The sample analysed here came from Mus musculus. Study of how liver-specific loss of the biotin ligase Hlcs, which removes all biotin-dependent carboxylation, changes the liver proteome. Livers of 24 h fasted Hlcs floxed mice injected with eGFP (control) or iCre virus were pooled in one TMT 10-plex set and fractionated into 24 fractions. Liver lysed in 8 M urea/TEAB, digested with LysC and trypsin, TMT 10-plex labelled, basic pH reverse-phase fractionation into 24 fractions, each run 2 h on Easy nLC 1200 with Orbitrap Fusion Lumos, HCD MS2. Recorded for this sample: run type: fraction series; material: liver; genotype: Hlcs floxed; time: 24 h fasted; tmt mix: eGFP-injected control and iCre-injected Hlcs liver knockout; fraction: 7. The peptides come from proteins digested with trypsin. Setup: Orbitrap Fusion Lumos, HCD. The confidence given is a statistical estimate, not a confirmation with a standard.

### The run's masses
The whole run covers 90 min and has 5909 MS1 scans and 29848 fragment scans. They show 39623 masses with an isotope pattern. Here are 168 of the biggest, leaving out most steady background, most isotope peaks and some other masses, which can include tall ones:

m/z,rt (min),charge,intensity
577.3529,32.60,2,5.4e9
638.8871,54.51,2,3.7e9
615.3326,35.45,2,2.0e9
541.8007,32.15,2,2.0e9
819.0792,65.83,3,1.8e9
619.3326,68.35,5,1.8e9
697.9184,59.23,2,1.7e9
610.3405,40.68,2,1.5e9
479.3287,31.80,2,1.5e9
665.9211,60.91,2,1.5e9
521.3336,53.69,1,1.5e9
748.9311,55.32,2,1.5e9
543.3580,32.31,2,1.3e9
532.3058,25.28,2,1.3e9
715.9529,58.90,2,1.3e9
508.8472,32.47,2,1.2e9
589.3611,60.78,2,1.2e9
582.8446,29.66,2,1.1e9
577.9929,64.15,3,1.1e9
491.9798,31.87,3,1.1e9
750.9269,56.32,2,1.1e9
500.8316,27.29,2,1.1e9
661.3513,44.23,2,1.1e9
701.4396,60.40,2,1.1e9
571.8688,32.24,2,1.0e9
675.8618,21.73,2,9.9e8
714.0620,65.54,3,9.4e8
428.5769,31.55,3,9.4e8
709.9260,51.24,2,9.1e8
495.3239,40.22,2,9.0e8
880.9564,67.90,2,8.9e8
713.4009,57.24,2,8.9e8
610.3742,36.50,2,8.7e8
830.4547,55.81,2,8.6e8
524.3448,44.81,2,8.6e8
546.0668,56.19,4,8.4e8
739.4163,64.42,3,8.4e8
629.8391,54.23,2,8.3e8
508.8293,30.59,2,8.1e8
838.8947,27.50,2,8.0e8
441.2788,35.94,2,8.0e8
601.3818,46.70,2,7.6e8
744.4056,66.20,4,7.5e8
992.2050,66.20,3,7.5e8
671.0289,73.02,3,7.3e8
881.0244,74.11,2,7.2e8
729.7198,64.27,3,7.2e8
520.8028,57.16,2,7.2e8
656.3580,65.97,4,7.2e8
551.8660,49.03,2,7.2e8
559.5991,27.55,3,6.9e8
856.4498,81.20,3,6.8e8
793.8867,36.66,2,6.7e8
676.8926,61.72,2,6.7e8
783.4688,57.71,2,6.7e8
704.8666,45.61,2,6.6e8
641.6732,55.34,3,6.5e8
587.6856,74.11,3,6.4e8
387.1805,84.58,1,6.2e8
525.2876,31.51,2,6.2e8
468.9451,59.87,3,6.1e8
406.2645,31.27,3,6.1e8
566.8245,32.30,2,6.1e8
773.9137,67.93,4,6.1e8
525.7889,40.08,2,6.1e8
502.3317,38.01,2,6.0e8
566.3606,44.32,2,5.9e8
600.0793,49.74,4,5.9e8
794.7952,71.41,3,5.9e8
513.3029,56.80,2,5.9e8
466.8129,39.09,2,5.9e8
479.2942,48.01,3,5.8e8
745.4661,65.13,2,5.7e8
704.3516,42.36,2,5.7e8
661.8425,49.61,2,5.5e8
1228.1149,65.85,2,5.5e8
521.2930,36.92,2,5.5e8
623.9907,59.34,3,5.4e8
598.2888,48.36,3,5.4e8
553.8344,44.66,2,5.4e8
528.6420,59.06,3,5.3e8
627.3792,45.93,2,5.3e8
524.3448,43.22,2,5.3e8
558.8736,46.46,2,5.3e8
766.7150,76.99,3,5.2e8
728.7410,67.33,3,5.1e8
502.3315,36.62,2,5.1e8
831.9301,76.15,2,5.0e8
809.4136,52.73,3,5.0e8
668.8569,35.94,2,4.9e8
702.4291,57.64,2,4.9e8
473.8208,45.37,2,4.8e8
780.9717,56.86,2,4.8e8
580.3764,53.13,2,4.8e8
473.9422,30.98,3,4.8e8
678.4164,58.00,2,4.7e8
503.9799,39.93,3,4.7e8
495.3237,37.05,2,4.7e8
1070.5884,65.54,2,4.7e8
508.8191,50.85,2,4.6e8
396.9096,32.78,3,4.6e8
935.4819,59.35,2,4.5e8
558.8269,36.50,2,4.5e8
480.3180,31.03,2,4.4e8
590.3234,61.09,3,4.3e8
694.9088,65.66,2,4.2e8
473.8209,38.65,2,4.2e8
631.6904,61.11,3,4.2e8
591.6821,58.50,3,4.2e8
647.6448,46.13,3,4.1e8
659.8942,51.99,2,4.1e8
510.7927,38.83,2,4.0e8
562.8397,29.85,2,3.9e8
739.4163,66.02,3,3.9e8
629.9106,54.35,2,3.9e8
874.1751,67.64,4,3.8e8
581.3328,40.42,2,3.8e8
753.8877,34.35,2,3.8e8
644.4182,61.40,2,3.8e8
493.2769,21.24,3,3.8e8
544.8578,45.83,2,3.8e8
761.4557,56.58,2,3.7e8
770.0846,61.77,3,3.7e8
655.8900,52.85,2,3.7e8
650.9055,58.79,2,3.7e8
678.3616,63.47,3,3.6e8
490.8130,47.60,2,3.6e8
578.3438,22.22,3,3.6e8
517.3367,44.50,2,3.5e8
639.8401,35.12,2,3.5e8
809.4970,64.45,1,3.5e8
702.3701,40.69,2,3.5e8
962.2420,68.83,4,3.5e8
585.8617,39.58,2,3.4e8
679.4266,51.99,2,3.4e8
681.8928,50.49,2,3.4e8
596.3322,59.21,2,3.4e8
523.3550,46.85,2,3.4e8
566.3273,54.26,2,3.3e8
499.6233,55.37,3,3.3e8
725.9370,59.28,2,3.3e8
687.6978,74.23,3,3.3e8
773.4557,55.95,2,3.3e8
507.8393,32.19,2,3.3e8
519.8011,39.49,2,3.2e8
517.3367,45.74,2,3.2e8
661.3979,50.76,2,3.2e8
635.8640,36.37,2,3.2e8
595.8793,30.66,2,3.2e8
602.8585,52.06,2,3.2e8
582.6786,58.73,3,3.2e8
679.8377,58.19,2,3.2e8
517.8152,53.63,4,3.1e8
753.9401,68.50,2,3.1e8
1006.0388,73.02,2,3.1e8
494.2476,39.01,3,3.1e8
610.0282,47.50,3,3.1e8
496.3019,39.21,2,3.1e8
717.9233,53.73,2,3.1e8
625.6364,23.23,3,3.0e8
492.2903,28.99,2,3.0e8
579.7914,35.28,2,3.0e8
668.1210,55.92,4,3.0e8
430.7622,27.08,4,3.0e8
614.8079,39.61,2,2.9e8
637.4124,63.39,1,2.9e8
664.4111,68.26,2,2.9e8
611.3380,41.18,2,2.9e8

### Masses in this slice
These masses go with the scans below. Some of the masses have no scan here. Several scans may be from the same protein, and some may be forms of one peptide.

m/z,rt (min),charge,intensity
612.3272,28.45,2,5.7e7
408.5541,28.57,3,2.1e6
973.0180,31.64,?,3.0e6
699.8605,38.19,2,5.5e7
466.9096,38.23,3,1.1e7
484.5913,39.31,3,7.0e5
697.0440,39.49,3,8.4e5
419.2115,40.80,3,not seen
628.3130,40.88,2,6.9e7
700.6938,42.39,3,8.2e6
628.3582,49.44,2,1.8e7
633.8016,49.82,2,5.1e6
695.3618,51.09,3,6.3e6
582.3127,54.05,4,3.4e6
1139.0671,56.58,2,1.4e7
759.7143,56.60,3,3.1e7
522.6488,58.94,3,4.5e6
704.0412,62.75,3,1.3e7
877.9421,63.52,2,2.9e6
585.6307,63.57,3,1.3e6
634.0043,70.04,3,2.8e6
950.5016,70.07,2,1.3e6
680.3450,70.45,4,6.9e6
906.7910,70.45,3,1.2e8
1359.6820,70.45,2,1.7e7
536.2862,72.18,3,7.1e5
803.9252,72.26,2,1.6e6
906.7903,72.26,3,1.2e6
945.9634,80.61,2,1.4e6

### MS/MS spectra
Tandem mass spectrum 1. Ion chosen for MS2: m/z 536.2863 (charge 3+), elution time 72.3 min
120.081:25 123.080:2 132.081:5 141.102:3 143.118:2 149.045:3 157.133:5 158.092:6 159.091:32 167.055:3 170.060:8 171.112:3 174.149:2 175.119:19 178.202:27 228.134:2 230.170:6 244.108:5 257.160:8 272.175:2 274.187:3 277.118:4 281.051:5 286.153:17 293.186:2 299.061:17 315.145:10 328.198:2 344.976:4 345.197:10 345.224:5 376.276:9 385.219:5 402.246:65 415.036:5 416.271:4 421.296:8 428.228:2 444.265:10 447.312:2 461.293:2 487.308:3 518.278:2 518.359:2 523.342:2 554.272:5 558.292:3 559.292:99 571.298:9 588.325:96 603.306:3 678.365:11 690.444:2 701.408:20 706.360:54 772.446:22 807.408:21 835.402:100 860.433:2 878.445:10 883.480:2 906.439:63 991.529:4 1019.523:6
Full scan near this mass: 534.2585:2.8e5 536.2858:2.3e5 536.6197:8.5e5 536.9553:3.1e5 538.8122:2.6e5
Peak assignments:
m/z 120.08: immonium F
m/z 143.12: int(AV-CO)
m/z 158.09: y1-NH3+
m/z 159.09: immonium W
m/z 171.11: int(AV)
m/z 175.12: y1+
m/z 228.13: int(GAV)
m/z 230.17: cleaved tag
m/z 244.11: int(WG)
m/z 257.16: y2-NH3+
m/z 274.19: y2+
m/z 277.12: int(FE)
m/z 286.15: y5-NH3++
m/z 315.15: int(WGA)
m/z 328.20: y3-NH3+
m/z 345.20: b1+
m/z 345.22: y3+
m/z 385.22: y4-NH3+
m/z 402.25: y4+
m/z 416.27: a2+
m/z 428.23: int(AIWG)
m/z 444.27: b2+
m/z 559.29: b3+
m/z 571.30: y5-NH3+
m/z 588.33: y5+
m/z 678.37: a4+
m/z 701.41: y6+
m/z 706.36: b4+
m/z 772.45: y7+
m/z 807.41: a5+
m/z 835.40: b5+
m/z 878.45: a6+
m/z 883.48: y8-H2O+
m/z 906.44: b6+
m/z 991.53: a7+
m/z 1019.52: b7+
Putative IDs:
- [TMT6plex]-DVDFEAIWGAVR 99%
Protein: Uricase (Uox, P25688)

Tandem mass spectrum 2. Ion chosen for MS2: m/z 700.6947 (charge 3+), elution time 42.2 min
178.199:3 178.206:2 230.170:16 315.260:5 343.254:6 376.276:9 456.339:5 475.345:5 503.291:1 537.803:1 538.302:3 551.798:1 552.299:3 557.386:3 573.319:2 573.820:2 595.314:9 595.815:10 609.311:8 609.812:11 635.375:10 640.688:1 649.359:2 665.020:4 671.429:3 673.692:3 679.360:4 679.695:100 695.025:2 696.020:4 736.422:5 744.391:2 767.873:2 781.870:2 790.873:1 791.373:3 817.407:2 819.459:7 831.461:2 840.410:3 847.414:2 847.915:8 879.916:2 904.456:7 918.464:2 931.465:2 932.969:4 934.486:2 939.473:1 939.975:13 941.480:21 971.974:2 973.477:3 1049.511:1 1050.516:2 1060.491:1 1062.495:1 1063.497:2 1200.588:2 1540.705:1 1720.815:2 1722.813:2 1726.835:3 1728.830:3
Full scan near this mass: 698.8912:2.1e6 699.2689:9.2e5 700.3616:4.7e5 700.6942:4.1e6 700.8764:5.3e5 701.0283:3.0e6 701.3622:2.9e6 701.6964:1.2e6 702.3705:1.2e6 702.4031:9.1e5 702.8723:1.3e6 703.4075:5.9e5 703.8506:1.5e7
Peak assignments:
m/z 230.17: cleaved tag
m/z 315.26: a1+
m/z 343.25: b1+
m/z 376.28: y1+
m/z 456.34: b2+
m/z 475.35: y2+
m/z 551.80: b7++
m/z 557.39: b3+
m/z 609.31: b8++
m/z 609.81: b8++ iso1
m/z 635.38: y3+
m/z 671.43: b4+
m/z 679.36: p-CH4SO+++
m/z 736.42: y4+
m/z 819.46: y5-CH4SO+
m/z 831.46: b5+
m/z 934.49: y6-CH4SO+
m/z 1049.51: y7-CH4SO+
m/z 1200.59: b8-NH3+
Putative IDs:
- [TMT6plex]-ILTNC[Carbamidomethyl]RDDM[Oxidation]TC[Carbamidomethyl]VK[TMT6plex] 99%
Protein: 4-trimethylaminobutyraldehyde dehydrogenase (Aldh9a1, Q9JLJ2)

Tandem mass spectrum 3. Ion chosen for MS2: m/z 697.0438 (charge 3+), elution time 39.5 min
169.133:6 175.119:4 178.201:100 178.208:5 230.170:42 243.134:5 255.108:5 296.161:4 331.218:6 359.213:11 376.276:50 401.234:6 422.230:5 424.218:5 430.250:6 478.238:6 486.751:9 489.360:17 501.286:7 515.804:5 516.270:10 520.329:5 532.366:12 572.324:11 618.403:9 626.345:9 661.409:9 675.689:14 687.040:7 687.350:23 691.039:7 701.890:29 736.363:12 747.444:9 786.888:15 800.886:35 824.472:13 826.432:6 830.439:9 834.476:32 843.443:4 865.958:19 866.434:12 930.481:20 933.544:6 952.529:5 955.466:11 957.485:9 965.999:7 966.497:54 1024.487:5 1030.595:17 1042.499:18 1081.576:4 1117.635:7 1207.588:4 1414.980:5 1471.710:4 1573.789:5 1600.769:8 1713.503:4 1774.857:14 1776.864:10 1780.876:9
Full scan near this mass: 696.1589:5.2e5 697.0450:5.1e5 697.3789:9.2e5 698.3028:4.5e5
Peak assignments:
m/z 230.17: cleaved tag
m/z 243.13: int(EI)
m/z 331.22: a1+
m/z 359.21: b1+
m/z 376.28: y1+
m/z 422.23: b6++
m/z 430.25: b2+
m/z 478.24: b7-NH3++
m/z 486.75: b7++
m/z 489.36: y2+
m/z 501.29: b3+
m/z 515.80: y7++
m/z 572.32: b4+
m/z 618.40: y3+
m/z 687.35: b5+
m/z 691.04: p-H2O+++
m/z 701.89: y10++
m/z 736.36: b12++
m/z 747.44: y4+
m/z 800.89: b13++
m/z 826.43: b6-NH3+
m/z 830.44: y13++
m/z 834.48: y5+
m/z 865.96: y14++
m/z 933.54: y6+
m/z 955.47: b7-NH3+
m/z 1030.60: y7+
m/z 1042.50: b8-NH3+
m/z 1117.64: y8+
m/z 1471.71: b12+
m/z 1600.77: b13+
Putative IDs:
- [TMT6plex]-EAAADRESPVSEEIK[TMT6plex] 99%
Protein: Lysosomal cholesterol signaling protein (Gpr155, A2AWR3)

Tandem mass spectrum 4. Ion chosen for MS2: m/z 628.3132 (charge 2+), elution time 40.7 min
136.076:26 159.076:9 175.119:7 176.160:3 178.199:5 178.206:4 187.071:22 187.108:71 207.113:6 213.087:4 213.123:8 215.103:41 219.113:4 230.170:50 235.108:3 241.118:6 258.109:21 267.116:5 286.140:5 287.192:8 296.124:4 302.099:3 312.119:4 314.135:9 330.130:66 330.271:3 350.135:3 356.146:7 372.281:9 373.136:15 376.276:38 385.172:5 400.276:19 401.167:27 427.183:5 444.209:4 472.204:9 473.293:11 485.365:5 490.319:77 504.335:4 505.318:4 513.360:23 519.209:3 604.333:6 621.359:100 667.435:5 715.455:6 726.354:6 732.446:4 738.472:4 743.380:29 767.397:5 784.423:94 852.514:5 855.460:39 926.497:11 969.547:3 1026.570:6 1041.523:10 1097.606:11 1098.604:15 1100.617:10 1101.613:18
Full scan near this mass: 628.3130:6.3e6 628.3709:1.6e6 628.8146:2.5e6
Peak assignments:
m/z 136.08: immonium Y
m/z 159.08: int(DA-CO)
m/z 187.07: int(DA)
m/z 187.11: a2+
m/z 207.11: int(AY-CO)
m/z 215.10: b2+
m/z 230.17: cleaved tag
m/z 235.11: int(AY)
m/z 258.11: int(DAA)
m/z 286.14: int(VDA)
m/z 312.12: b3-H2O+
m/z 330.13: b3+
m/z 376.28: y1+
m/z 401.17: b4+
m/z 444.21: a5+
m/z 472.20: b5+
m/z 473.29: y2-NH3+
m/z 490.32: y2+
m/z 604.33: y3-NH3+
m/z 621.36: y3+
m/z 767.40: y4-NH3+
m/z 784.42: y4+
m/z 855.46: y5+
m/z 926.50: y6+
m/z 1041.52: y7+
Putative IDs:
- DVDAAYMNK[TMT6plex] 99%
Protein: Keratin, type II cytoskeletal 5 (Krt5, Q922U2) (or a close relative), a common contaminant

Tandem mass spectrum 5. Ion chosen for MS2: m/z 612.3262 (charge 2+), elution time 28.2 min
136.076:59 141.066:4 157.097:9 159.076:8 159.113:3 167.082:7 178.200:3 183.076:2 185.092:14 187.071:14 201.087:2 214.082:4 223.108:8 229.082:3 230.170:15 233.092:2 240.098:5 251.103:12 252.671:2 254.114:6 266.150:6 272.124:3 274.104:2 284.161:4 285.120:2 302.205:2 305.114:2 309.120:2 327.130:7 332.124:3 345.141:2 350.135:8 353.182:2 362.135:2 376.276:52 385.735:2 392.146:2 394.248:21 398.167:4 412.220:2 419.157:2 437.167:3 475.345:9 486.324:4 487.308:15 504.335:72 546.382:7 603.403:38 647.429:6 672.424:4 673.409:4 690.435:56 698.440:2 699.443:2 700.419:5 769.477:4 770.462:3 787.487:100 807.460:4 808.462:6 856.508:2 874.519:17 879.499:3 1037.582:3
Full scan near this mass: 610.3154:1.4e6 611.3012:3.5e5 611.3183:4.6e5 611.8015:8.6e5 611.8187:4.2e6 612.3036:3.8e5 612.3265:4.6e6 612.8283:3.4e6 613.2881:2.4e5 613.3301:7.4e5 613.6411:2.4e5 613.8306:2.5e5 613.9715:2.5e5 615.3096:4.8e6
Peak assignments:
m/z 136.08: immonium Y
m/z 157.10: int(SP-CO)
m/z 159.08: a2+
m/z 167.08: int(SP-H2O)
m/z 185.09: int(SP)
m/z 187.07: b2+
m/z 223.11: int(YS-CO)
m/z 230.17: cleaved tag
m/z 233.09: int(YS-H2O)
m/z 251.10: int(YS)
m/z 254.11: int(SPS-H2O)
m/z 266.15: int(PSV-H2O)
m/z 272.12: int(SPS)
m/z 284.16: int(PSV)
m/z 332.12: b3-H2O+
m/z 350.14: b3+
m/z 376.28: y1+
m/z 385.74: y5-NH3++
m/z 394.25: y5++
m/z 412.22: int(PSVQ)
m/z 419.16: b4-H2O+
m/z 437.17: b4+
m/z 486.32: y2-H2O+
m/z 487.31: y2-NH3+
m/z 504.34: y2+
m/z 603.40: y3+
m/z 672.42: y4-H2O+
m/z 673.41: y4-NH3+
m/z 690.44: y4+
m/z 769.48: y5-H2O+
m/z 770.46: y5-NH3+
m/z 787.49: y5+
m/z 856.51: y6-H2O+
m/z 874.52: y6+
m/z 1037.58: y7+
Putative IDs:
- GEYSPSVQK[TMT6plex] 99%
Protein: Uricase (Uox, P25688)

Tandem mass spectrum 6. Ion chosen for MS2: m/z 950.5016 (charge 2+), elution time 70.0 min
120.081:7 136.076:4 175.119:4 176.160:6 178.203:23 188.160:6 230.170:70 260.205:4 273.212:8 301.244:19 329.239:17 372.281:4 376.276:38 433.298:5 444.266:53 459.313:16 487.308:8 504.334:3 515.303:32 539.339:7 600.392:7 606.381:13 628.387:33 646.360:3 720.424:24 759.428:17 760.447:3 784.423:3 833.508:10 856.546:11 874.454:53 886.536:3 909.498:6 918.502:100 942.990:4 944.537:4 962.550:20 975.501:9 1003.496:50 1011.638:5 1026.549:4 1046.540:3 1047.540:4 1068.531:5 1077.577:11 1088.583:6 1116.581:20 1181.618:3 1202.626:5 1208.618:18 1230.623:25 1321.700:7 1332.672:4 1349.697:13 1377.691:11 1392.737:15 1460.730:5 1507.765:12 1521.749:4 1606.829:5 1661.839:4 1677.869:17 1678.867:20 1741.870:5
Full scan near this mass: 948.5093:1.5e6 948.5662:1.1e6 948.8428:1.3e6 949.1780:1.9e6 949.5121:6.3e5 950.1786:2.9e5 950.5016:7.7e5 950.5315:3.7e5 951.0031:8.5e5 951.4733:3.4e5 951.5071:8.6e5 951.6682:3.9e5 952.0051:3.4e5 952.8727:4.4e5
Peak assignments:
m/z 120.08: immonium F
m/z 230.17: cleaved tag
m/z 301.24: a1+
m/z 329.24: b1+
m/z 376.28: y1+
m/z 444.27: b2+
m/z 459.31: y2-CH4SO+
m/z 487.31: a3+
m/z 515.30: b3+
m/z 600.39: a4+
m/z 606.38: y3-CH4SO+
m/z 628.39: b4+
m/z 720.42: y4-CH4SO+
m/z 759.43: b5+
m/z 784.42: y4+
m/z 833.51: y5-CH4SO+
m/z 874.45: b6+
m/z 918.50: p-CH4SO++
m/z 962.55: y6-CH4SO+
m/z 975.50: a7+
m/z 1003.50: b7+
m/z 1026.55: y6+
m/z 1077.58: y7-CH4SO+
m/z 1088.58: a8+
m/z 1116.58: b8+
m/z 1202.63: a9+
m/z 1208.62: y8-CH4SO+
m/z 1230.62: b9+
m/z 1321.70: y9-CH4SO+
m/z 1349.70: a10+
m/z 1377.69: b10+
m/z 1392.74: y10-CH4SO+
m/z 1460.73: b11-CH4SO+
m/z 1507.77: y11-CH4SO+
Putative IDs:
- [TMT6plex]-VDALMDEINFM[Oxidation]K[TMT6plex] 99%
Protein: Keratin, type II cytoskeletal 5 (Krt5, Q922U2) (or a close relative), a common contaminant

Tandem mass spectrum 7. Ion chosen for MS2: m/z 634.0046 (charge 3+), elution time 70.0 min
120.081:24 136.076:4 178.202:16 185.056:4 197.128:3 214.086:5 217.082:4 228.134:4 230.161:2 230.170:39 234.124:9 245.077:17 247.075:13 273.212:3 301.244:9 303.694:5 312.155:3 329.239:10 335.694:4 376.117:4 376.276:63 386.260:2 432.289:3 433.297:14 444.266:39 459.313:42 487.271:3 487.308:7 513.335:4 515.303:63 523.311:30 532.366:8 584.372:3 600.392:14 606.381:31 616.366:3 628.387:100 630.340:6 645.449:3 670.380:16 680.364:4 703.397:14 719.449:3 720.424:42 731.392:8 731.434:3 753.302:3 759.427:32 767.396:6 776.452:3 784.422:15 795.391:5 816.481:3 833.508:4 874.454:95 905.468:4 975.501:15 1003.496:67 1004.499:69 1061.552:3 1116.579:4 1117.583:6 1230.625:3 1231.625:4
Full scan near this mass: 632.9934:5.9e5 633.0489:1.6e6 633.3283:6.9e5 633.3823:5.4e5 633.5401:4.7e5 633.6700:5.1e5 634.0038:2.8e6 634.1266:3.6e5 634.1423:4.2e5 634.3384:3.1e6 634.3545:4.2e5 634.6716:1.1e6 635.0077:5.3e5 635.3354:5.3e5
The same neutral mass as scan 6, at another charge and at about the same time. Shared peaks include that scan's b4+, b5+, b6+, b7+, b8+, b9+, y1+ and y4+.
Peak assignments:
m/z 120.08: immonium F
m/z 217.08: int(DE-CO)
m/z 228.13: int(IN)
m/z 230.17: cleaved tag
m/z 245.08: int(DE)
m/z 247.08: int(MD)
m/z 301.24: a1+
m/z 303.69: y3-CH4SO++
m/z 329.24: b1+
m/z 335.69: y3++
m/z 376.12: int(MDE)
m/z 376.28: y1+
m/z 444.27: b2+
m/z 459.31: y2-CH4SO+
m/z 487.31: a3+
m/z 515.30: b3+
m/z 523.31: y2+
m/z 600.39: a4+
m/z 606.38: y3-CH4SO+
m/z 628.39: b4+
m/z 670.38: y3+
m/z 720.42: y4-CH4SO+
m/z 731.43: a5+
m/z 759.43: b5+
m/z 767.40: y4-NH3+
m/z 784.42: y4+
m/z 833.51: y5-CH4SO+
m/z 874.45: b6+
m/z 975.50: a7+
m/z 1003.50: b7+
m/z 1004.50: b7+ iso1
m/z 1116.58: b8+
m/z 1230.63: b9+
Putative IDs:
- [TMT6plex]-VDALMDEINFM[Oxidation]K[TMT6plex] 99%
Protein: Keratin, type II cytoskeletal 5 (Krt5, Q922U2) (or a close relative), a common contaminant

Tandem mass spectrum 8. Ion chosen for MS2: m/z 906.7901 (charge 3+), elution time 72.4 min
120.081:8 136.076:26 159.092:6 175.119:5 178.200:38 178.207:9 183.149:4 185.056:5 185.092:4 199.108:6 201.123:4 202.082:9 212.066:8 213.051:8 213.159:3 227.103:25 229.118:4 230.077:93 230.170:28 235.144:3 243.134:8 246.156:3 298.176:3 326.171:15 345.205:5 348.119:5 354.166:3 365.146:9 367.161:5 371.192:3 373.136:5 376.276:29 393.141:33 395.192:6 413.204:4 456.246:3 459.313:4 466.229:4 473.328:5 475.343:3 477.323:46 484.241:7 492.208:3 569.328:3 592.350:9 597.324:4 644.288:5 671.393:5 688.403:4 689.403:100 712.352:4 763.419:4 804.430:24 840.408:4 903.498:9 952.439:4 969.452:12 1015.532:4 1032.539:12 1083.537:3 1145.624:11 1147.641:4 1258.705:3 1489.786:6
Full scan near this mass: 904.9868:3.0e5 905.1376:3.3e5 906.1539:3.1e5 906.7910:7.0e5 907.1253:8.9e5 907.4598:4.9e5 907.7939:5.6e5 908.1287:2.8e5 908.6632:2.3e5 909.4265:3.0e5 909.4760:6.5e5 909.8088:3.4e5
Peak assignments:
m/z 136.08: immonium Y
m/z 199.11: int(PE-CO)
m/z 201.12: int(EV-CO)
m/z 202.08: a2+
m/z 212.07: b2-H2O+
m/z 213.05: b2-NH3+
m/z 227.10: int(PE)
m/z 229.12: int(EV)
m/z 230.08: b2+
m/z 230.17: cleaved tag
m/z 243.13: int(EI)
m/z 326.17: int(VPE)
m/z 345.21: y4++
m/z 365.15: a3+
m/z 371.19: int(QEI)
m/z 373.14: int(DQE)
m/z 376.28: y1+
m/z 393.14: b3+
m/z 413.20: int(PEVS)
m/z 459.31: y2-H2O+
m/z 477.32: y2+
m/z 484.24: int(PEVSA)
m/z 492.21: b4+
m/z 592.35: y3+
m/z 597.32: int(PEVSAL)
m/z 671.39: y4-H2O+
m/z 689.40: y4+
m/z 804.43: y5+
m/z 903.50: y6+
m/z 1032.54: y7+
m/z 1145.62: y8+
m/z 1258.71: y9+
Putative IDs:
- DNYVPEVSALDQEIIEVDPDTK[TMT6plex] 99%
Protein: Small ribosomal subunit protein eS17 (Rps17, P63276)

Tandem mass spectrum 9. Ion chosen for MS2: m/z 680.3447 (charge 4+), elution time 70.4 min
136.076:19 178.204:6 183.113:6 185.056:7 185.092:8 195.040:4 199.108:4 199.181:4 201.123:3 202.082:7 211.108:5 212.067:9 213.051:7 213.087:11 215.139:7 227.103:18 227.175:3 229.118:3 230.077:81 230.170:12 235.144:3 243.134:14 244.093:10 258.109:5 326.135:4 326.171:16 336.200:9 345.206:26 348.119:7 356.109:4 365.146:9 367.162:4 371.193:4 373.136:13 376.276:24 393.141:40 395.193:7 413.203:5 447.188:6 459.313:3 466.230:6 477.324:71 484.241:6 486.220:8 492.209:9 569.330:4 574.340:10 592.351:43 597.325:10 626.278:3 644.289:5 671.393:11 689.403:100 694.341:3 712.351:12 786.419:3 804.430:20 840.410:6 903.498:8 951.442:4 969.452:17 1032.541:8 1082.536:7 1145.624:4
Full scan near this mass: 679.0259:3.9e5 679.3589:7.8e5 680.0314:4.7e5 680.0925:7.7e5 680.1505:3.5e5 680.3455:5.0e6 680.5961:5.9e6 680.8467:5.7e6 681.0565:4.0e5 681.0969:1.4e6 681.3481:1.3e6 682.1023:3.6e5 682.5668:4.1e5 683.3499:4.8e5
Same neutral mass as scan 8, at another charge, but 2 min earlier. Shared peaks include that scan's y2+, y3+, y4+, y4++, y5+, y6+, y7+ and y8+.
Peak assignments:
m/z 136.08: immonium Y
m/z 185.09: int(DP-CO)
m/z 199.11: int(PE-CO)
m/z 199.18: int(II-CO)
m/z 201.12: int(EV-CO)
m/z 202.08: a2+
m/z 211.11: int(EV-H2O)
m/z 212.07: b2-H2O+
m/z 213.05: b2-NH3+
m/z 213.09: int(DP)
m/z 215.14: int(EI-CO)
m/z 227.10: int(PE)
m/z 227.18: int(II)
m/z 229.12: int(EV)
m/z 230.08: b2+
m/z 230.17: cleaved tag
m/z 243.13: int(EI)
m/z 244.09: int(DQ)
m/z 258.11: int(QE)
m/z 326.17: int(VPE)
m/z 336.20: y4-H2O++
m/z 345.21: y4++
m/z 365.15: a3+
m/z 371.19: int(QEI)
m/z 373.14: int(DQE)
m/z 376.28: y1+
m/z 393.14: b3+
m/z 413.20: int(PEVS)
m/z 459.31: y2-H2O+
m/z 477.32: y2+
m/z 484.24: int(PEVSA)
m/z 486.22: int(LDQE)
m/z 492.21: b4+
m/z 574.34: y3-H2O+
m/z 592.35: y3+
m/z 597.33: int(PEVSAL)
m/z 671.39: y4-H2O+
m/z 689.40: y4+
m/z 786.42: y5-H2O+
m/z 804.43: y5+
m/z 903.50: y6+
m/z 1032.54: y7+
m/z 1145.62: y8+
Putative IDs:
- DNYVPEVSALDQEIIEVDPDTK[TMT6plex] 99%
Protein: Small ribosomal subunit protein eS17 (Rps17, P63276)

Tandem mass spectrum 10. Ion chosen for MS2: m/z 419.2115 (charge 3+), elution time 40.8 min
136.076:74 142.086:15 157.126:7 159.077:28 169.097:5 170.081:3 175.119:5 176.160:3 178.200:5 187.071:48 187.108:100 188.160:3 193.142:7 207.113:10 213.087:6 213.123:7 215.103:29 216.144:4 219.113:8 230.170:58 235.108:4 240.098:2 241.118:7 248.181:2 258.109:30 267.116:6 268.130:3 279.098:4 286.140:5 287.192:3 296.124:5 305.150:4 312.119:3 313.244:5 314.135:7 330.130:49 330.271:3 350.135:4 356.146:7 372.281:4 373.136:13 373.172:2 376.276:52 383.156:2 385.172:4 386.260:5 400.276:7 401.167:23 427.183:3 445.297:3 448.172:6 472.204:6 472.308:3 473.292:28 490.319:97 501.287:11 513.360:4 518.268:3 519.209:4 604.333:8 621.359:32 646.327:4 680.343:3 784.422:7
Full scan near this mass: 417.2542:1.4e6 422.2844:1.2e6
Same neutral mass as scan 4, in a different charge state and at about the same time. Recurring here: scan 4's b2+, b3+, b4+, b5+, y1+, y2+, y3+ and y4+.
Peak assignments:
m/z 136.08: immonium Y
m/z 159.08: int(DA-CO)
m/z 187.07: int(DA)
m/z 187.11: a2+
m/z 207.11: int(AY-CO)
m/z 215.10: b2+
m/z 230.17: cleaved tag
m/z 235.11: int(AY)
m/z 258.11: int(DAA)
m/z 286.14: int(VDA)
m/z 312.12: b3-H2O+
m/z 330.13: b3+
m/z 373.17: a4+
m/z 376.28: y1+
m/z 383.16: b4-H2O+
m/z 401.17: b4+
m/z 472.20: b5+
m/z 472.31: y2-H2O+
m/z 473.29: y2-NH3+
m/z 490.32: y2+
m/z 604.33: y3-NH3+
m/z 621.36: y3+
m/z 784.42: y4+
Putative IDs:
- DVDAAYMNK[TMT6plex] 99%
Protein: Keratin, type II cytoskeletal 5 (Krt5, Q922U2) (or a close relative), a common contaminant

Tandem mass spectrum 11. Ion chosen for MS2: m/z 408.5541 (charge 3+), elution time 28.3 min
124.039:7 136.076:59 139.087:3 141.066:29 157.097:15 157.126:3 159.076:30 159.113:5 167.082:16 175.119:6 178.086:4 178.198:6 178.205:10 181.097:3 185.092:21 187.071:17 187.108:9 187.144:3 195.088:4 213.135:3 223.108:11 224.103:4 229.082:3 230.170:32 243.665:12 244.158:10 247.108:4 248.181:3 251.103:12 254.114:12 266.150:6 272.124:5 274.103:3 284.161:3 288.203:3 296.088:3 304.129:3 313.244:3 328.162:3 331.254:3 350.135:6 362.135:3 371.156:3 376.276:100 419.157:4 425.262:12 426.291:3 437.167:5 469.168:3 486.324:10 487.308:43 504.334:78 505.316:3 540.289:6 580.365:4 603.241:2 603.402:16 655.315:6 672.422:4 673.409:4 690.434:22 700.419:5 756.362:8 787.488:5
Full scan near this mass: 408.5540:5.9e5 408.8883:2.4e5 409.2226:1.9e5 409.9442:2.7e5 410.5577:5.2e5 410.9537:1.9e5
The same neutral mass as scan 5, in a different charge state and at about the same time. Shared peaks include scan 5's b2+, b3+, b4+, y1+, y2+, y3+, y4+ and y5+.
Peak assignments:
m/z 136.08: immonium Y
m/z 157.10: int(SP-CO)
m/z 159.08: a2+
m/z 159.11: int(SV-CO)
m/z 167.08: int(SP-H2O)
m/z 185.09: int(SP)
m/z 187.07: b2+
m/z 187.11: int(SV)
m/z 223.11: int(YS-CO)
m/z 230.17: cleaved tag
m/z 244.16: y2-NH3++
m/z 251.10: int(YS)
m/z 254.11: int(SPS-H2O)
m/z 266.15: int(PSV-H2O)
m/z 272.12: int(SPS)
m/z 284.16: int(PSV)
m/z 350.14: b3+
m/z 376.28: y1+
m/z 419.16: b4-H2O+
m/z 437.17: b4+
m/z 486.32: y2-H2O+
m/z 487.31: y2-NH3+
m/z 504.33: y2+
m/z 603.24: b6-H2O+
m/z 603.40: y3+
m/z 672.42: y4-H2O+
m/z 673.41: y4-NH3+
m/z 690.43: y4+
m/z 787.49: y5+
Putative IDs:
- GEYSPSVQK[TMT6plex] 99%
Protein: Uricase (Uox, P25688)

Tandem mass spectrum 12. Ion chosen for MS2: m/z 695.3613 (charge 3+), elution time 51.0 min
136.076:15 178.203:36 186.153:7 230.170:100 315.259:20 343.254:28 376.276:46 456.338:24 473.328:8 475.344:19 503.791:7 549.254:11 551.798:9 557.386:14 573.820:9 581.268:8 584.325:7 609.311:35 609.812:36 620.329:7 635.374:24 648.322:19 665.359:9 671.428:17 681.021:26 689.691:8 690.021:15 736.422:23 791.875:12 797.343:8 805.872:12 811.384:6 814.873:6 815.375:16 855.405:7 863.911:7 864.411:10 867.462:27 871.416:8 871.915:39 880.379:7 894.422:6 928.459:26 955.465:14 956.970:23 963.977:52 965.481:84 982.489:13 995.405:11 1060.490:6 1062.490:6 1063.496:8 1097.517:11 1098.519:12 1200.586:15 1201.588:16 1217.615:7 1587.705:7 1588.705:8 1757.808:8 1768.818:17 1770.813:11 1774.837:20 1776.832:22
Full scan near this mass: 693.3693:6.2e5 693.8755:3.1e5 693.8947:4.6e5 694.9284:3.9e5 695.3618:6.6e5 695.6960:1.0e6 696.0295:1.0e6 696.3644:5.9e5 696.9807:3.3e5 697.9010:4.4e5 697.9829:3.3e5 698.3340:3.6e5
Compared with scan 2, this peptide measures about 16.00 Da lighter. The peaks in common include scan 2's b3+, b4+, b7++, b8++, y1+, y2+, y3+ and y4+.
Peak assignments:
m/z 230.17: cleaved tag
m/z 315.26: a1+
m/z 343.25: b1+
m/z 376.28: y1+
m/z 456.34: b2+
m/z 475.34: y2+
m/z 551.80: b7++
m/z 557.39: b3+
m/z 609.31: b8++
m/z 609.81: b8++ iso1
m/z 635.37: y3+
m/z 671.43: b4+
m/z 689.69: p-NH3+++
m/z 690.02: p-NH3+++ iso1
m/z 736.42: y4+
m/z 805.87: y11-H2O++
m/z 814.87: y11++
m/z 867.46: y5+
m/z 871.42: y12++
m/z 982.49: y6+
m/z 1097.52: y7+
m/z 1098.52: y7+ iso1
m/z 1200.59: b8-NH3+
m/z 1201.59: b8-NH3+ iso1
m/z 1217.62: b8+
Putative IDs:
- [TMT6plex]-ILTNC[Carbamidomethyl]RDDMTC[Carbamidomethyl]VK[TMT6plex] 99%
Protein: 4-trimethylaminobutyraldehyde dehydrogenase (Aldh9a1, Q9JLJ2)

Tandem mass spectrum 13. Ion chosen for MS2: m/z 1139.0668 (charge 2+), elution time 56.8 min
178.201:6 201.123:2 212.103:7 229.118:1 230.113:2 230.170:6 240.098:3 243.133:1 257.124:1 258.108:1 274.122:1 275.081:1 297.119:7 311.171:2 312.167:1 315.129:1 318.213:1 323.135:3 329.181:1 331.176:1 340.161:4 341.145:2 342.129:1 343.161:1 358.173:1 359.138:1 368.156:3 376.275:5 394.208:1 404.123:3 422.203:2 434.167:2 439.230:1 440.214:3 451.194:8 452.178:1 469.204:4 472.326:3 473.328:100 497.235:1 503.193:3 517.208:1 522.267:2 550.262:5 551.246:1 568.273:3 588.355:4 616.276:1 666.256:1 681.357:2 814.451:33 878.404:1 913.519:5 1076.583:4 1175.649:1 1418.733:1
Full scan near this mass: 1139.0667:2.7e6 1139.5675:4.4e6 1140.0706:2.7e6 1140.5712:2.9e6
Peak assignments:
m/z 201.12: int(TV)
m/z 229.12: int(EV)
m/z 230.11: a2+
m/z 230.17: cleaved tag
m/z 240.10: b2-H2O+
m/z 257.12: int(QGA)
m/z 258.11: b2+
m/z 274.12: int(LC[Carbamidomethyl])
m/z 275.08: int(C[Carbamidomethyl]GG)
m/z 297.12: b3-H2O+
m/z 315.13: b3+
m/z 329.18: int(GATV)
m/z 342.13: int(PED)
m/z 343.16: int(GGEV)
m/z 358.17: int(QGAT)
m/z 368.16: b4-H2O+
m/z 376.28: y1+
m/z 404.12: int(C[Carbamidomethyl]GGE)
m/z 469.20: b5-H2O+
m/z 473.33: y2+
m/z 568.27: b6-H2O+
m/z 588.36: y3+
m/z 681.36: y10++
m/z 814.45: y5+
m/z 913.52: y6+
m/z 1076.58: y7+
m/z 1175.65: y8+
m/z 1418.73: y11+
Putative IDs:
- EQGATVLC[Carbamidomethyl]GGEVYVPEDPK[TMT6plex] 99%
Protein: 4-trimethylaminobutyraldehyde dehydrogenase (Aldh9a1, Q9JLJ2)

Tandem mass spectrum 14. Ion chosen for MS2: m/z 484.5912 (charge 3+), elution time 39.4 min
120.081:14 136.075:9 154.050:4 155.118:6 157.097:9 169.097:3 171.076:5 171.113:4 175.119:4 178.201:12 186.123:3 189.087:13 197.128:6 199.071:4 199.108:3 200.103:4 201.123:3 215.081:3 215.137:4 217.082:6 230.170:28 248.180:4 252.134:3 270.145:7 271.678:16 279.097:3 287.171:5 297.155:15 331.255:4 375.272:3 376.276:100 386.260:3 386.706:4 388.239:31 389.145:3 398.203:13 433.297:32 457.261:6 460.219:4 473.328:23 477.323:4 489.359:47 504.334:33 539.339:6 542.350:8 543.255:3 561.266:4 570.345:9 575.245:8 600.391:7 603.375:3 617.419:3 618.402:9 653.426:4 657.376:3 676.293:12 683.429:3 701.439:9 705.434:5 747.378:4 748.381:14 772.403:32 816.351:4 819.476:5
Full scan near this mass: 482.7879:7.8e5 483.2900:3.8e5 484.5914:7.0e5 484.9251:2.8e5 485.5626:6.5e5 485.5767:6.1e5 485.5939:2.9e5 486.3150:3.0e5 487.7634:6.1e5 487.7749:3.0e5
Peak assignments:
m/z 136.08: immonium Y
m/z 171.11: a2+
m/z 199.11: b2+
m/z 230.17: cleaved tag
m/z 252.13: b3-H2O+
m/z 270.15: b3+
m/z 297.16: int(PAQ)
m/z 376.28: y1+
m/z 398.20: b4+
m/z 460.22: int(PAQY)
m/z 489.36: y2+
m/z 543.26: b5-H2O+
m/z 561.27: b5+
m/z 575.25: int(PAQYD)
m/z 600.39: y3-H2O+
m/z 618.40: y3+
m/z 676.29: b6+
m/z 705.43: y4+
m/z 816.35: b8-H2O+
Putative IDs:
- TPAQYDASELK[TMT6plex] 99%
Protein: Annexin A2 (Anxa2, P07356)

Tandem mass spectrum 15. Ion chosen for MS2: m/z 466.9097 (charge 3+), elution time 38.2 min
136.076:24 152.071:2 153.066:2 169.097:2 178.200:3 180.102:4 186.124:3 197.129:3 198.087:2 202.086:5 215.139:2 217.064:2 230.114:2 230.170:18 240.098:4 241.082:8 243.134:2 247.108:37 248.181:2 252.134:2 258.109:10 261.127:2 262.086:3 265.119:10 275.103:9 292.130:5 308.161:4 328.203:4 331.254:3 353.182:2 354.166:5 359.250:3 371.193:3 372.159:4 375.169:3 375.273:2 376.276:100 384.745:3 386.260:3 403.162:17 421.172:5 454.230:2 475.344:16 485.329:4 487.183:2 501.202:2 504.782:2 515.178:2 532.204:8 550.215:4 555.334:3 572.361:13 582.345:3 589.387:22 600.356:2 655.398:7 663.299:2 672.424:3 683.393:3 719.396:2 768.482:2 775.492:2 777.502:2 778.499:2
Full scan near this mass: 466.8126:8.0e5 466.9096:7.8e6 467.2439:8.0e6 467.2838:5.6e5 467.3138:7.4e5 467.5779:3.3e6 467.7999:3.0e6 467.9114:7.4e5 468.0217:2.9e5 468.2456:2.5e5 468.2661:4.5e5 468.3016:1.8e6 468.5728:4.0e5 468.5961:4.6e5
Peak assignments:
m/z 136.08: immonium Y
m/z 215.14: int(EL-CO)
m/z 230.11: int(QE-CO)
m/z 230.17: cleaved tag
m/z 240.10: int(QE-H2O)
m/z 243.13: int(EL)
m/z 258.11: int(QE)
m/z 261.13: int(LM[Oxidation])
m/z 262.09: int(M[Oxidation]N)
m/z 265.12: a2+
m/z 275.10: b2-H2O+
m/z 292.13: int(YQ)
m/z 353.18: int(QEL-H2O)
m/z 359.25: y1-NH3+
m/z 371.19: int(QEL)
m/z 375.17: int(LM[Oxidation]N)
m/z 376.28: y1+
m/z 403.16: b3-H2O+
m/z 421.17: b3+
m/z 475.34: y2+
m/z 532.20: b4-H2O+
m/z 550.22: b4+
m/z 572.36: y3-NH3+
m/z 589.39: y3+
m/z 663.30: b5+
m/z 672.42: y4-CH4SO+
m/z 719.40: y4-NH3+
Putative IDs:
- EYQELM[Oxidation]NVK[TMT6plex] 98%
Protein: Keratin, type II cytoskeletal 6A (KRT6A, P02538, Homo sapiens) (or a close relative), a common contaminant

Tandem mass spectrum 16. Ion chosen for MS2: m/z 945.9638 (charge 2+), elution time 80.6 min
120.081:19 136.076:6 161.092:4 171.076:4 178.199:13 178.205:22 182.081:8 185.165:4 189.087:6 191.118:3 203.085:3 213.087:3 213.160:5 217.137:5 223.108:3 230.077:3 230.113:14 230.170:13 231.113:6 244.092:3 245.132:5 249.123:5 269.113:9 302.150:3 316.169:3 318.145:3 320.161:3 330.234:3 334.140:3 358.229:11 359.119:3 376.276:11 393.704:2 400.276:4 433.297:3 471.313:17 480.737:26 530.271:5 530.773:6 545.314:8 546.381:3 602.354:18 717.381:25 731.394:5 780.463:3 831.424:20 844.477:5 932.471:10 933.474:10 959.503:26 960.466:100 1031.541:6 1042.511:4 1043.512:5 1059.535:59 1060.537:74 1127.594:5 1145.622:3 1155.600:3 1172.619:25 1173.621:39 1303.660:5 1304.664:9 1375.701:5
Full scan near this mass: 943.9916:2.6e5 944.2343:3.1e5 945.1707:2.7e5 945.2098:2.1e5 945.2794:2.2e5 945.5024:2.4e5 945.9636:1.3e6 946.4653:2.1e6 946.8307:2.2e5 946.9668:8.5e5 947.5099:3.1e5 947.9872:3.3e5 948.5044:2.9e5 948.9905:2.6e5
Peak assignments:
m/z 120.08: immonium F
m/z 136.08: immonium Y
m/z 161.09: int(TS-CO)
m/z 171.08: int(TS-H2O)
m/z 182.08: y1+
m/z 185.17: int(VL-CO)
m/z 189.09: int(TS)
m/z 203.09: int(MA)
m/z 213.16: int(VL)
m/z 217.14: int(LM-CO)
m/z 230.08: int(DN)
m/z 230.17: cleaved tag
m/z 231.11: int(FT-H2O)
m/z 244.09: int(NE)
m/z 245.13: int(LM)
m/z 249.12: int(FT)
m/z 269.11: y2+
m/z 302.15: int(AFT-H2O)
m/z 316.17: int(LMA)
m/z 320.16: int(AFT)
m/z 330.23: a1+
m/z 358.23: b1+
m/z 359.12: int(DNE)
m/z 471.31: b2+
m/z 602.35: b3+
m/z 717.38: b4+
m/z 831.42: b5+
m/z 932.47: a6+
m/z 933.47: a6+ iso1
m/z 960.47: b6+
m/z 1031.54: a7+
m/z 1042.51: b7-NH3+
m/z 1043.51: b7-NH3+ iso1
m/z 1059.54: b7+
m/z 1060.54: b7+ iso1
m/z 1155.60: b8-NH3+
m/z 1172.62: b8+
m/z 1303.66: b9+
Putative IDs:
- [TMT6plex]-QLMDNEVLMAFTSY 99%
Protein: Microsomal glutathione S-transferase 1 (Mgst1, Q91VS7)

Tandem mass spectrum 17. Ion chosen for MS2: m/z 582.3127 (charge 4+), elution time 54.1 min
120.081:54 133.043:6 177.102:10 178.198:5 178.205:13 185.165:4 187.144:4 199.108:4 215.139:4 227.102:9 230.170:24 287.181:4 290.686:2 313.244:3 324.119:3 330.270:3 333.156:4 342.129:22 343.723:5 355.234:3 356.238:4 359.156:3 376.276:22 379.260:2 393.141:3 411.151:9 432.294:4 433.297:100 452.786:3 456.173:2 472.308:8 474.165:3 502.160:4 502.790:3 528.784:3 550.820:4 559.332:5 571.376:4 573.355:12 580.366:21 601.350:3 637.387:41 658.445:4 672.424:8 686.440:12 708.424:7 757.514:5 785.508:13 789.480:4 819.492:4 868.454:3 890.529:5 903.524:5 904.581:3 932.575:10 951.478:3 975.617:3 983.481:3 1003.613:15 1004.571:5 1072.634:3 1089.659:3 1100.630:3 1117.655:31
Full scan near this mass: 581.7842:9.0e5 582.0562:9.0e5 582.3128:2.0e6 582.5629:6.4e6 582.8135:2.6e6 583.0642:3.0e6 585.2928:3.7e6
Peak assignments:
m/z 120.08: immonium F
m/z 133.04: immonium C(cam)
m/z 187.14: a2+
m/z 199.11: int(PE-CO)
m/z 215.14: b2+
m/z 227.10: int(PE)
m/z 230.17: cleaved tag
m/z 290.69: y3++
m/z 324.12: int(PED-H2O)
m/z 333.16: int(FAN)
m/z 342.13: int(PED)
m/z 343.72: b4++
m/z 376.28: y1+
m/z 433.30: y2+
m/z 456.17: int(NPED)
m/z 472.31: int(NK[TMT6plex])
m/z 502.16: int(PEDC[Carbamidomethyl])
m/z 550.82: b8-NH3++
m/z 559.33: b8++
m/z 571.38: int(NK[TMT6plex]V)
m/z 573.36: int(TNK[TMT6plex])
m/z 580.37: y3+
m/z 637.39: y4+
m/z 658.45: a4+
m/z 672.42: int(TNK[TMT6plex]V)
m/z 686.44: b4+
m/z 708.42: y5+
m/z 757.51: a5+
m/z 785.51: b5+
m/z 868.45: y6+
m/z 904.58: a6+
m/z 932.58: b6+
m/z 975.62: a7+
m/z 983.48: y7+
m/z 1003.61: b7+
m/z 1089.66: a8+
m/z 1100.63: b8-NH3+
m/z 1117.66: b8+
Putative IDs:
- ITNK[TMT6plex]VFANPEDC[Carbamidomethyl]AGFGK[TMT6plex] 99%
Protein: Microsomal glutathione S-transferase 1 (Mgst1, Q91VS7)

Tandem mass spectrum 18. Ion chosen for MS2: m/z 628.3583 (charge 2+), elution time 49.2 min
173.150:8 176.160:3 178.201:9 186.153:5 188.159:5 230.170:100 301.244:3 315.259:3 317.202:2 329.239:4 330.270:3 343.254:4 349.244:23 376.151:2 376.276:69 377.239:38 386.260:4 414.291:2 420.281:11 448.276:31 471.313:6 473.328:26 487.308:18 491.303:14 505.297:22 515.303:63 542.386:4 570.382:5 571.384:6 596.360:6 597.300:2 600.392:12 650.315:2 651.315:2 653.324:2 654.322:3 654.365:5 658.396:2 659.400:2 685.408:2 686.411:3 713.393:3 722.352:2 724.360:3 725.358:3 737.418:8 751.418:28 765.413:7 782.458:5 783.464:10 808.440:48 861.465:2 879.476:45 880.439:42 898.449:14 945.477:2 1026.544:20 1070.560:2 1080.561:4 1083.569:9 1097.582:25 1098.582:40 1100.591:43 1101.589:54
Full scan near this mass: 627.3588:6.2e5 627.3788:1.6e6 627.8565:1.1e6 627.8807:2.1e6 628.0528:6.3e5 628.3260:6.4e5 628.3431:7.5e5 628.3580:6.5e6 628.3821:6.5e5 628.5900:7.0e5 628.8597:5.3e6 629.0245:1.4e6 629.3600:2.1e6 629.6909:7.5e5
Peak assignments:
m/z 230.17: cleaved tag
m/z 349.24: a1+
m/z 376.15: int(PYD)
m/z 376.28: y1+
m/z 377.24: b1+
m/z 420.28: a2+
m/z 448.28: b2+
m/z 491.30: y2+
m/z 505.30: b3+
m/z 654.37: y3+
m/z 737.42: a5+
m/z 751.42: y4+
m/z 765.41: b5+
m/z 808.44: y5+
m/z 861.47: y6-H2O+
m/z 879.48: y6+
m/z 880.44: b6+
Putative IDs:
- [TMT6plex]-FAGPYDK[TMT6plex] 99%
Protein: Uricase (Uox, P25688)

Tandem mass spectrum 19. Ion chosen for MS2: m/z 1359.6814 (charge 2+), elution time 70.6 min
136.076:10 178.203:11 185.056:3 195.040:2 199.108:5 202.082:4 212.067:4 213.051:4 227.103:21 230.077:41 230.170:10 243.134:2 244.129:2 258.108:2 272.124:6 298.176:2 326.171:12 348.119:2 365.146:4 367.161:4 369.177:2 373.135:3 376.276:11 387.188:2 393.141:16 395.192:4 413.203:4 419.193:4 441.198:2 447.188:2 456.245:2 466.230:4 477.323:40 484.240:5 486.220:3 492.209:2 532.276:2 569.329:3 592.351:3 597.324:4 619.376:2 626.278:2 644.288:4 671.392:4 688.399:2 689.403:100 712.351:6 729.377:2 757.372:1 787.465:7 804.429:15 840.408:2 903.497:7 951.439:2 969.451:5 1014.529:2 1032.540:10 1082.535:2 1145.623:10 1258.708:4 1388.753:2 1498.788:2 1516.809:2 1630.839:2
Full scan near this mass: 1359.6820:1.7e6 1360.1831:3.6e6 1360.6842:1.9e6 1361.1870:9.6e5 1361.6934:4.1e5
Same neutral mass as scan 8, in a different charge state, but 2 min earlier. The peaks in common include that scan's y2+, y3+, y4+, y5+, y6+, y7+, y8+ and y9+.
Peak assignments:
m/z 136.08: immonium Y
m/z 199.11: int(PE-CO)
m/z 202.08: a2+
m/z 212.07: b2-H2O+
m/z 213.05: b2-NH3+
m/z 227.10: int(PE)
m/z 230.08: b2+
m/z 230.17: cleaved tag
m/z 243.13: int(EI)
m/z 258.11: int(QE)
m/z 326.17: int(VPE)
m/z 365.15: a3+
m/z 373.14: int(DQE)
m/z 376.28: y1+
m/z 387.19: int(EVSA)
m/z 393.14: b3+
m/z 413.20: int(PEVS)
m/z 441.20: int(EVDP)
m/z 477.32: y2+
m/z 484.24: int(PEVSA)
m/z 486.22: int(LDQE)
m/z 492.21: b4+
m/z 592.35: y3+
m/z 597.32: int(PEVSAL)
m/z 671.39: y4-H2O+
m/z 689.40: y4+
m/z 804.43: y5+
m/z 903.50: y6+
m/z 1014.53: y7-H2O+
m/z 1032.54: y7+
m/z 1145.62: y8+
m/z 1258.71: y9+
m/z 1498.79: y11-NH3+
m/z 1630.84: y12+
Putative IDs:
- DNYVPEVSALDQEIIEVDPDTK[TMT6plex] 99%
Protein: Small ribosomal subunit protein eS17 (Rps17, P63276)

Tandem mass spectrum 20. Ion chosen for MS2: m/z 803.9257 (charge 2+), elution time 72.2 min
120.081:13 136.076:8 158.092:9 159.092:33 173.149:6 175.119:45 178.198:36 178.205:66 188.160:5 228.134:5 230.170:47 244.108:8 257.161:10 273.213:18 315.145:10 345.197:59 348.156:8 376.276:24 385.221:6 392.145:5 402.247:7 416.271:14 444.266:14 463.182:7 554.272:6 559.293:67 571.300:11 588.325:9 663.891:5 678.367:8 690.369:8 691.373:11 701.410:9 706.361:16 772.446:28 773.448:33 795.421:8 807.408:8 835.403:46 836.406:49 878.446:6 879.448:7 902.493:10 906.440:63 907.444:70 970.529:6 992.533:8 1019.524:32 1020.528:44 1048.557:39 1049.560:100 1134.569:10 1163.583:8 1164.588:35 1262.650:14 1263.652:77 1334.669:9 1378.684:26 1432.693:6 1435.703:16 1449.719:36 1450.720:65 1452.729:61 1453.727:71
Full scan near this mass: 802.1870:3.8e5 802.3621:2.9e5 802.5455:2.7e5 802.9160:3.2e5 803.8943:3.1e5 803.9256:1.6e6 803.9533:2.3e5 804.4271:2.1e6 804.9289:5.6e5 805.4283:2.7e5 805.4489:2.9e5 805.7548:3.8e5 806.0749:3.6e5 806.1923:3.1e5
Same neutral mass as scan 1, in a different charge state and at about the same time. Shared peaks include scan 1's b5+, b6+, b7+, y1+, y4+, y5+, y6+ and y7+.
Peak assignments:
m/z 120.08: immonium F
m/z 158.09: y1-NH3+
m/z 159.09: immonium W
m/z 175.12: y1+
m/z 228.13: int(GAV)
m/z 230.17: cleaved tag
m/z 257.16: y2-NH3+
m/z 315.15: int(WGA)
m/z 345.20: b1+
m/z 348.16: int(FEA)
m/z 385.22: y4-NH3+
m/z 392.15: int(DFE)
m/z 402.25: y4+
m/z 416.27: a2+
m/z 444.27: b2+
m/z 463.18: int(DFEA)
m/z 559.29: b3+
m/z 571.30: y5-NH3+
m/z 588.33: y5+
m/z 678.37: a4+
m/z 701.41: y6+
m/z 706.36: b4+
m/z 772.45: y7+
m/z 807.41: a5+
m/z 835.40: b5+
m/z 836.41: b5+ iso1
m/z 878.45: a6+
m/z 906.44: b6+
m/z 907.44: b6+ iso1
m/z 1019.52: b7+
m/z 1048.56: y9+
m/z 1163.58: y10+
Putative IDs:
- [TMT6plex]-DVDFEAIWGAVR 99%
Protein: Uricase (Uox, P25688)

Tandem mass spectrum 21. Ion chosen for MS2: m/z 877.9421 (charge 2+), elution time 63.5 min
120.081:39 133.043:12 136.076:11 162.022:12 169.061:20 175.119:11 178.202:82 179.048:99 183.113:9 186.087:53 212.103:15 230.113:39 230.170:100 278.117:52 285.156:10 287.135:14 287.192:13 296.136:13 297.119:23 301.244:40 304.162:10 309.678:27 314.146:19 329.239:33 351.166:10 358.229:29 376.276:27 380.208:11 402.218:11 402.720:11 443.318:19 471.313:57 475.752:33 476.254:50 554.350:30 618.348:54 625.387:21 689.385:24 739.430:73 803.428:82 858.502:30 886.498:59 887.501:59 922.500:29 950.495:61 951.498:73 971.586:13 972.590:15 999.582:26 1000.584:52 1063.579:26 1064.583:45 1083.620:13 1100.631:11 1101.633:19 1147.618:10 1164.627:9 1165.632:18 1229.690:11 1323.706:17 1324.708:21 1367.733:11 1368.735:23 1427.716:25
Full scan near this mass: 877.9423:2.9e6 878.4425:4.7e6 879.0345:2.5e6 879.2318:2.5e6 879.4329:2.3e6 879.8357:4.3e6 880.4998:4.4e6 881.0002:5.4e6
Peak assignments:
m/z 120.08: immonium F
m/z 133.04: immonium C(cam)
m/z 179.05: y1+
m/z 230.17: cleaved tag
m/z 278.12: y2+
m/z 285.16: int(GQV)
m/z 287.14: int(TQG)
m/z 287.19: b1+
m/z 314.15: int(QGQ)
m/z 358.23: b2+
m/z 443.32: a3+
m/z 471.31: b3+
m/z 476.25: int(NFLT)
m/z 554.35: b4-CH4SO+
m/z 618.35: b4+
m/z 625.39: b5-CH4SO+
m/z 689.39: b5+
m/z 739.43: b6-CH4SO+
m/z 803.43: b6+
m/z 886.50: b7-CH4SO+
m/z 887.50: b7-CH4SO+ iso1
m/z 922.50: a7+
m/z 950.50: b7+
m/z 951.50: b7+ iso1
m/z 999.58: b8-CH4SO+
m/z 1063.58: b8+
m/z 1100.63: b9-CH4SO+
m/z 1164.63: b9+
Putative IDs:
- [TMT6plex]-GALM[Oxidation]ANFLTQGQVC[Carbamidomethyl] 99%
Protein: 4-trimethylaminobutyraldehyde dehydrogenase (Aldh9a1, Q9JLJ2)

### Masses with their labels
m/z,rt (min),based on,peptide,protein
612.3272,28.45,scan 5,GEYSPSVQK[TMT6plex],Uox
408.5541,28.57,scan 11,GEYSPSVQK[TMT6plex],Uox
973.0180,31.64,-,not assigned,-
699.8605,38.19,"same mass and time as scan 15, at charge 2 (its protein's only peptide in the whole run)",EYQELM[Oxidation]NVK[TMT6plex],"KRT6A of Homo sapiens (or a close relative), a contaminant (rests on one peptide)"
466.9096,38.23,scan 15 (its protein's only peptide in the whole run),EYQELM[Oxidation]NVK[TMT6plex],"KRT6A of Homo sapiens (or a close relative), a contaminant (rests on one peptide)"
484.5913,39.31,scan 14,TPAQYDASELK[TMT6plex],Anxa2
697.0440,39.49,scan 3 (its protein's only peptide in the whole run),[TMT6plex]-EAAADRESPVSEEIK[TMT6plex],Gpr155 (rests on one peptide)
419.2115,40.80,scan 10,DVDAAYMNK[TMT6plex],"Krt5 (or a close relative), a contaminant"
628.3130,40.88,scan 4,DVDAAYMNK[TMT6plex],"Krt5 (or a close relative), a contaminant"
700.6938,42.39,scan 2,[TMT6plex]-ILTNC[Carbamidomethyl]RDDM[Oxidation]TC[Carbamidomethyl]VK[TMT6plex],Aldh9a1
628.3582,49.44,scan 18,[TMT6plex]-FAGPYDK[TMT6plex],Uox
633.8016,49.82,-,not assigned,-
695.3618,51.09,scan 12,[TMT6plex]-ILTNC[Carbamidomethyl]RDDMTC[Carbamidomethyl]VK[TMT6plex],Aldh9a1
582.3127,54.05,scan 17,ITNK[TMT6plex]VFANPEDC[Carbamidomethyl]AGFGK[TMT6plex],Mgst1
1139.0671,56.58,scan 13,EQGATVLC[Carbamidomethyl]GGEVYVPEDPK[TMT6plex],Aldh9a1
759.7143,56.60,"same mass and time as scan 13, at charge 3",EQGATVLC[Carbamidomethyl]GGEVYVPEDPK[TMT6plex],Aldh9a1
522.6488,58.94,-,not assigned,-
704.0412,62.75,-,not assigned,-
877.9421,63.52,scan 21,[TMT6plex]-GALM[Oxidation]ANFLTQGQVC[Carbamidomethyl],Aldh9a1
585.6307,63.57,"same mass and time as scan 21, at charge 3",[TMT6plex]-GALM[Oxidation]ANFLTQGQVC[Carbamidomethyl],Aldh9a1
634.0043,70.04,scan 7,[TMT6plex]-VDALMDEINFM[Oxidation]K[TMT6plex],"Krt5 (or a close relative), a contaminant"
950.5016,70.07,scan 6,[TMT6plex]-VDALMDEINFM[Oxidation]K[TMT6plex],"Krt5 (or a close relative), a contaminant"
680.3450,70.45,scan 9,DNYVPEVSALDQEIIEVDPDTK[TMT6plex],Rps17
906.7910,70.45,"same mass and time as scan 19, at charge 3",DNYVPEVSALDQEIIEVDPDTK[TMT6plex],Rps17
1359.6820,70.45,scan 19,DNYVPEVSALDQEIIEVDPDTK[TMT6plex],Rps17
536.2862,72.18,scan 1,[TMT6plex]-DVDFEAIWGAVR,Uox
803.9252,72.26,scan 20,[TMT6plex]-DVDFEAIWGAVR,Uox
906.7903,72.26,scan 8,DNYVPEVSALDQEIIEVDPDTK[TMT6plex],Rps17
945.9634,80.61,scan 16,[TMT6plex]-QLMDNEVLMAFTSY,Mgst1

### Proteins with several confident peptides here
- Scans 1, 5, 11, 18 and 20: 3 peptides of Uricase (Uox, P25688). These scans cover residues 203-214 and 221-236 of its 303 residues.
- Scans 2, 12, 13 and 21: 3 peptides of 4-trimethylaminobutyraldehyde dehydrogenase (Aldh9a1, Q9JLJ2). These scans cover residues 275-288, 348-366 and 377-389 of its 494 residues.
- Scans 4, 6, 7 and 10: 2 peptides of Keratin, type II cytoskeletal 5 (Krt5, Q922U2), a common contaminant. These scans cover residues 272-280 and 287-298 of its 580 residues. 1 of the peptides could also come from a close relative.
- Scans 16 and 17: 2 peptides of Microsomal glutathione S-transferase 1 (Mgst1, Q91VS7). These scans cover residues 6-19 and 39-55 of its 155 residues.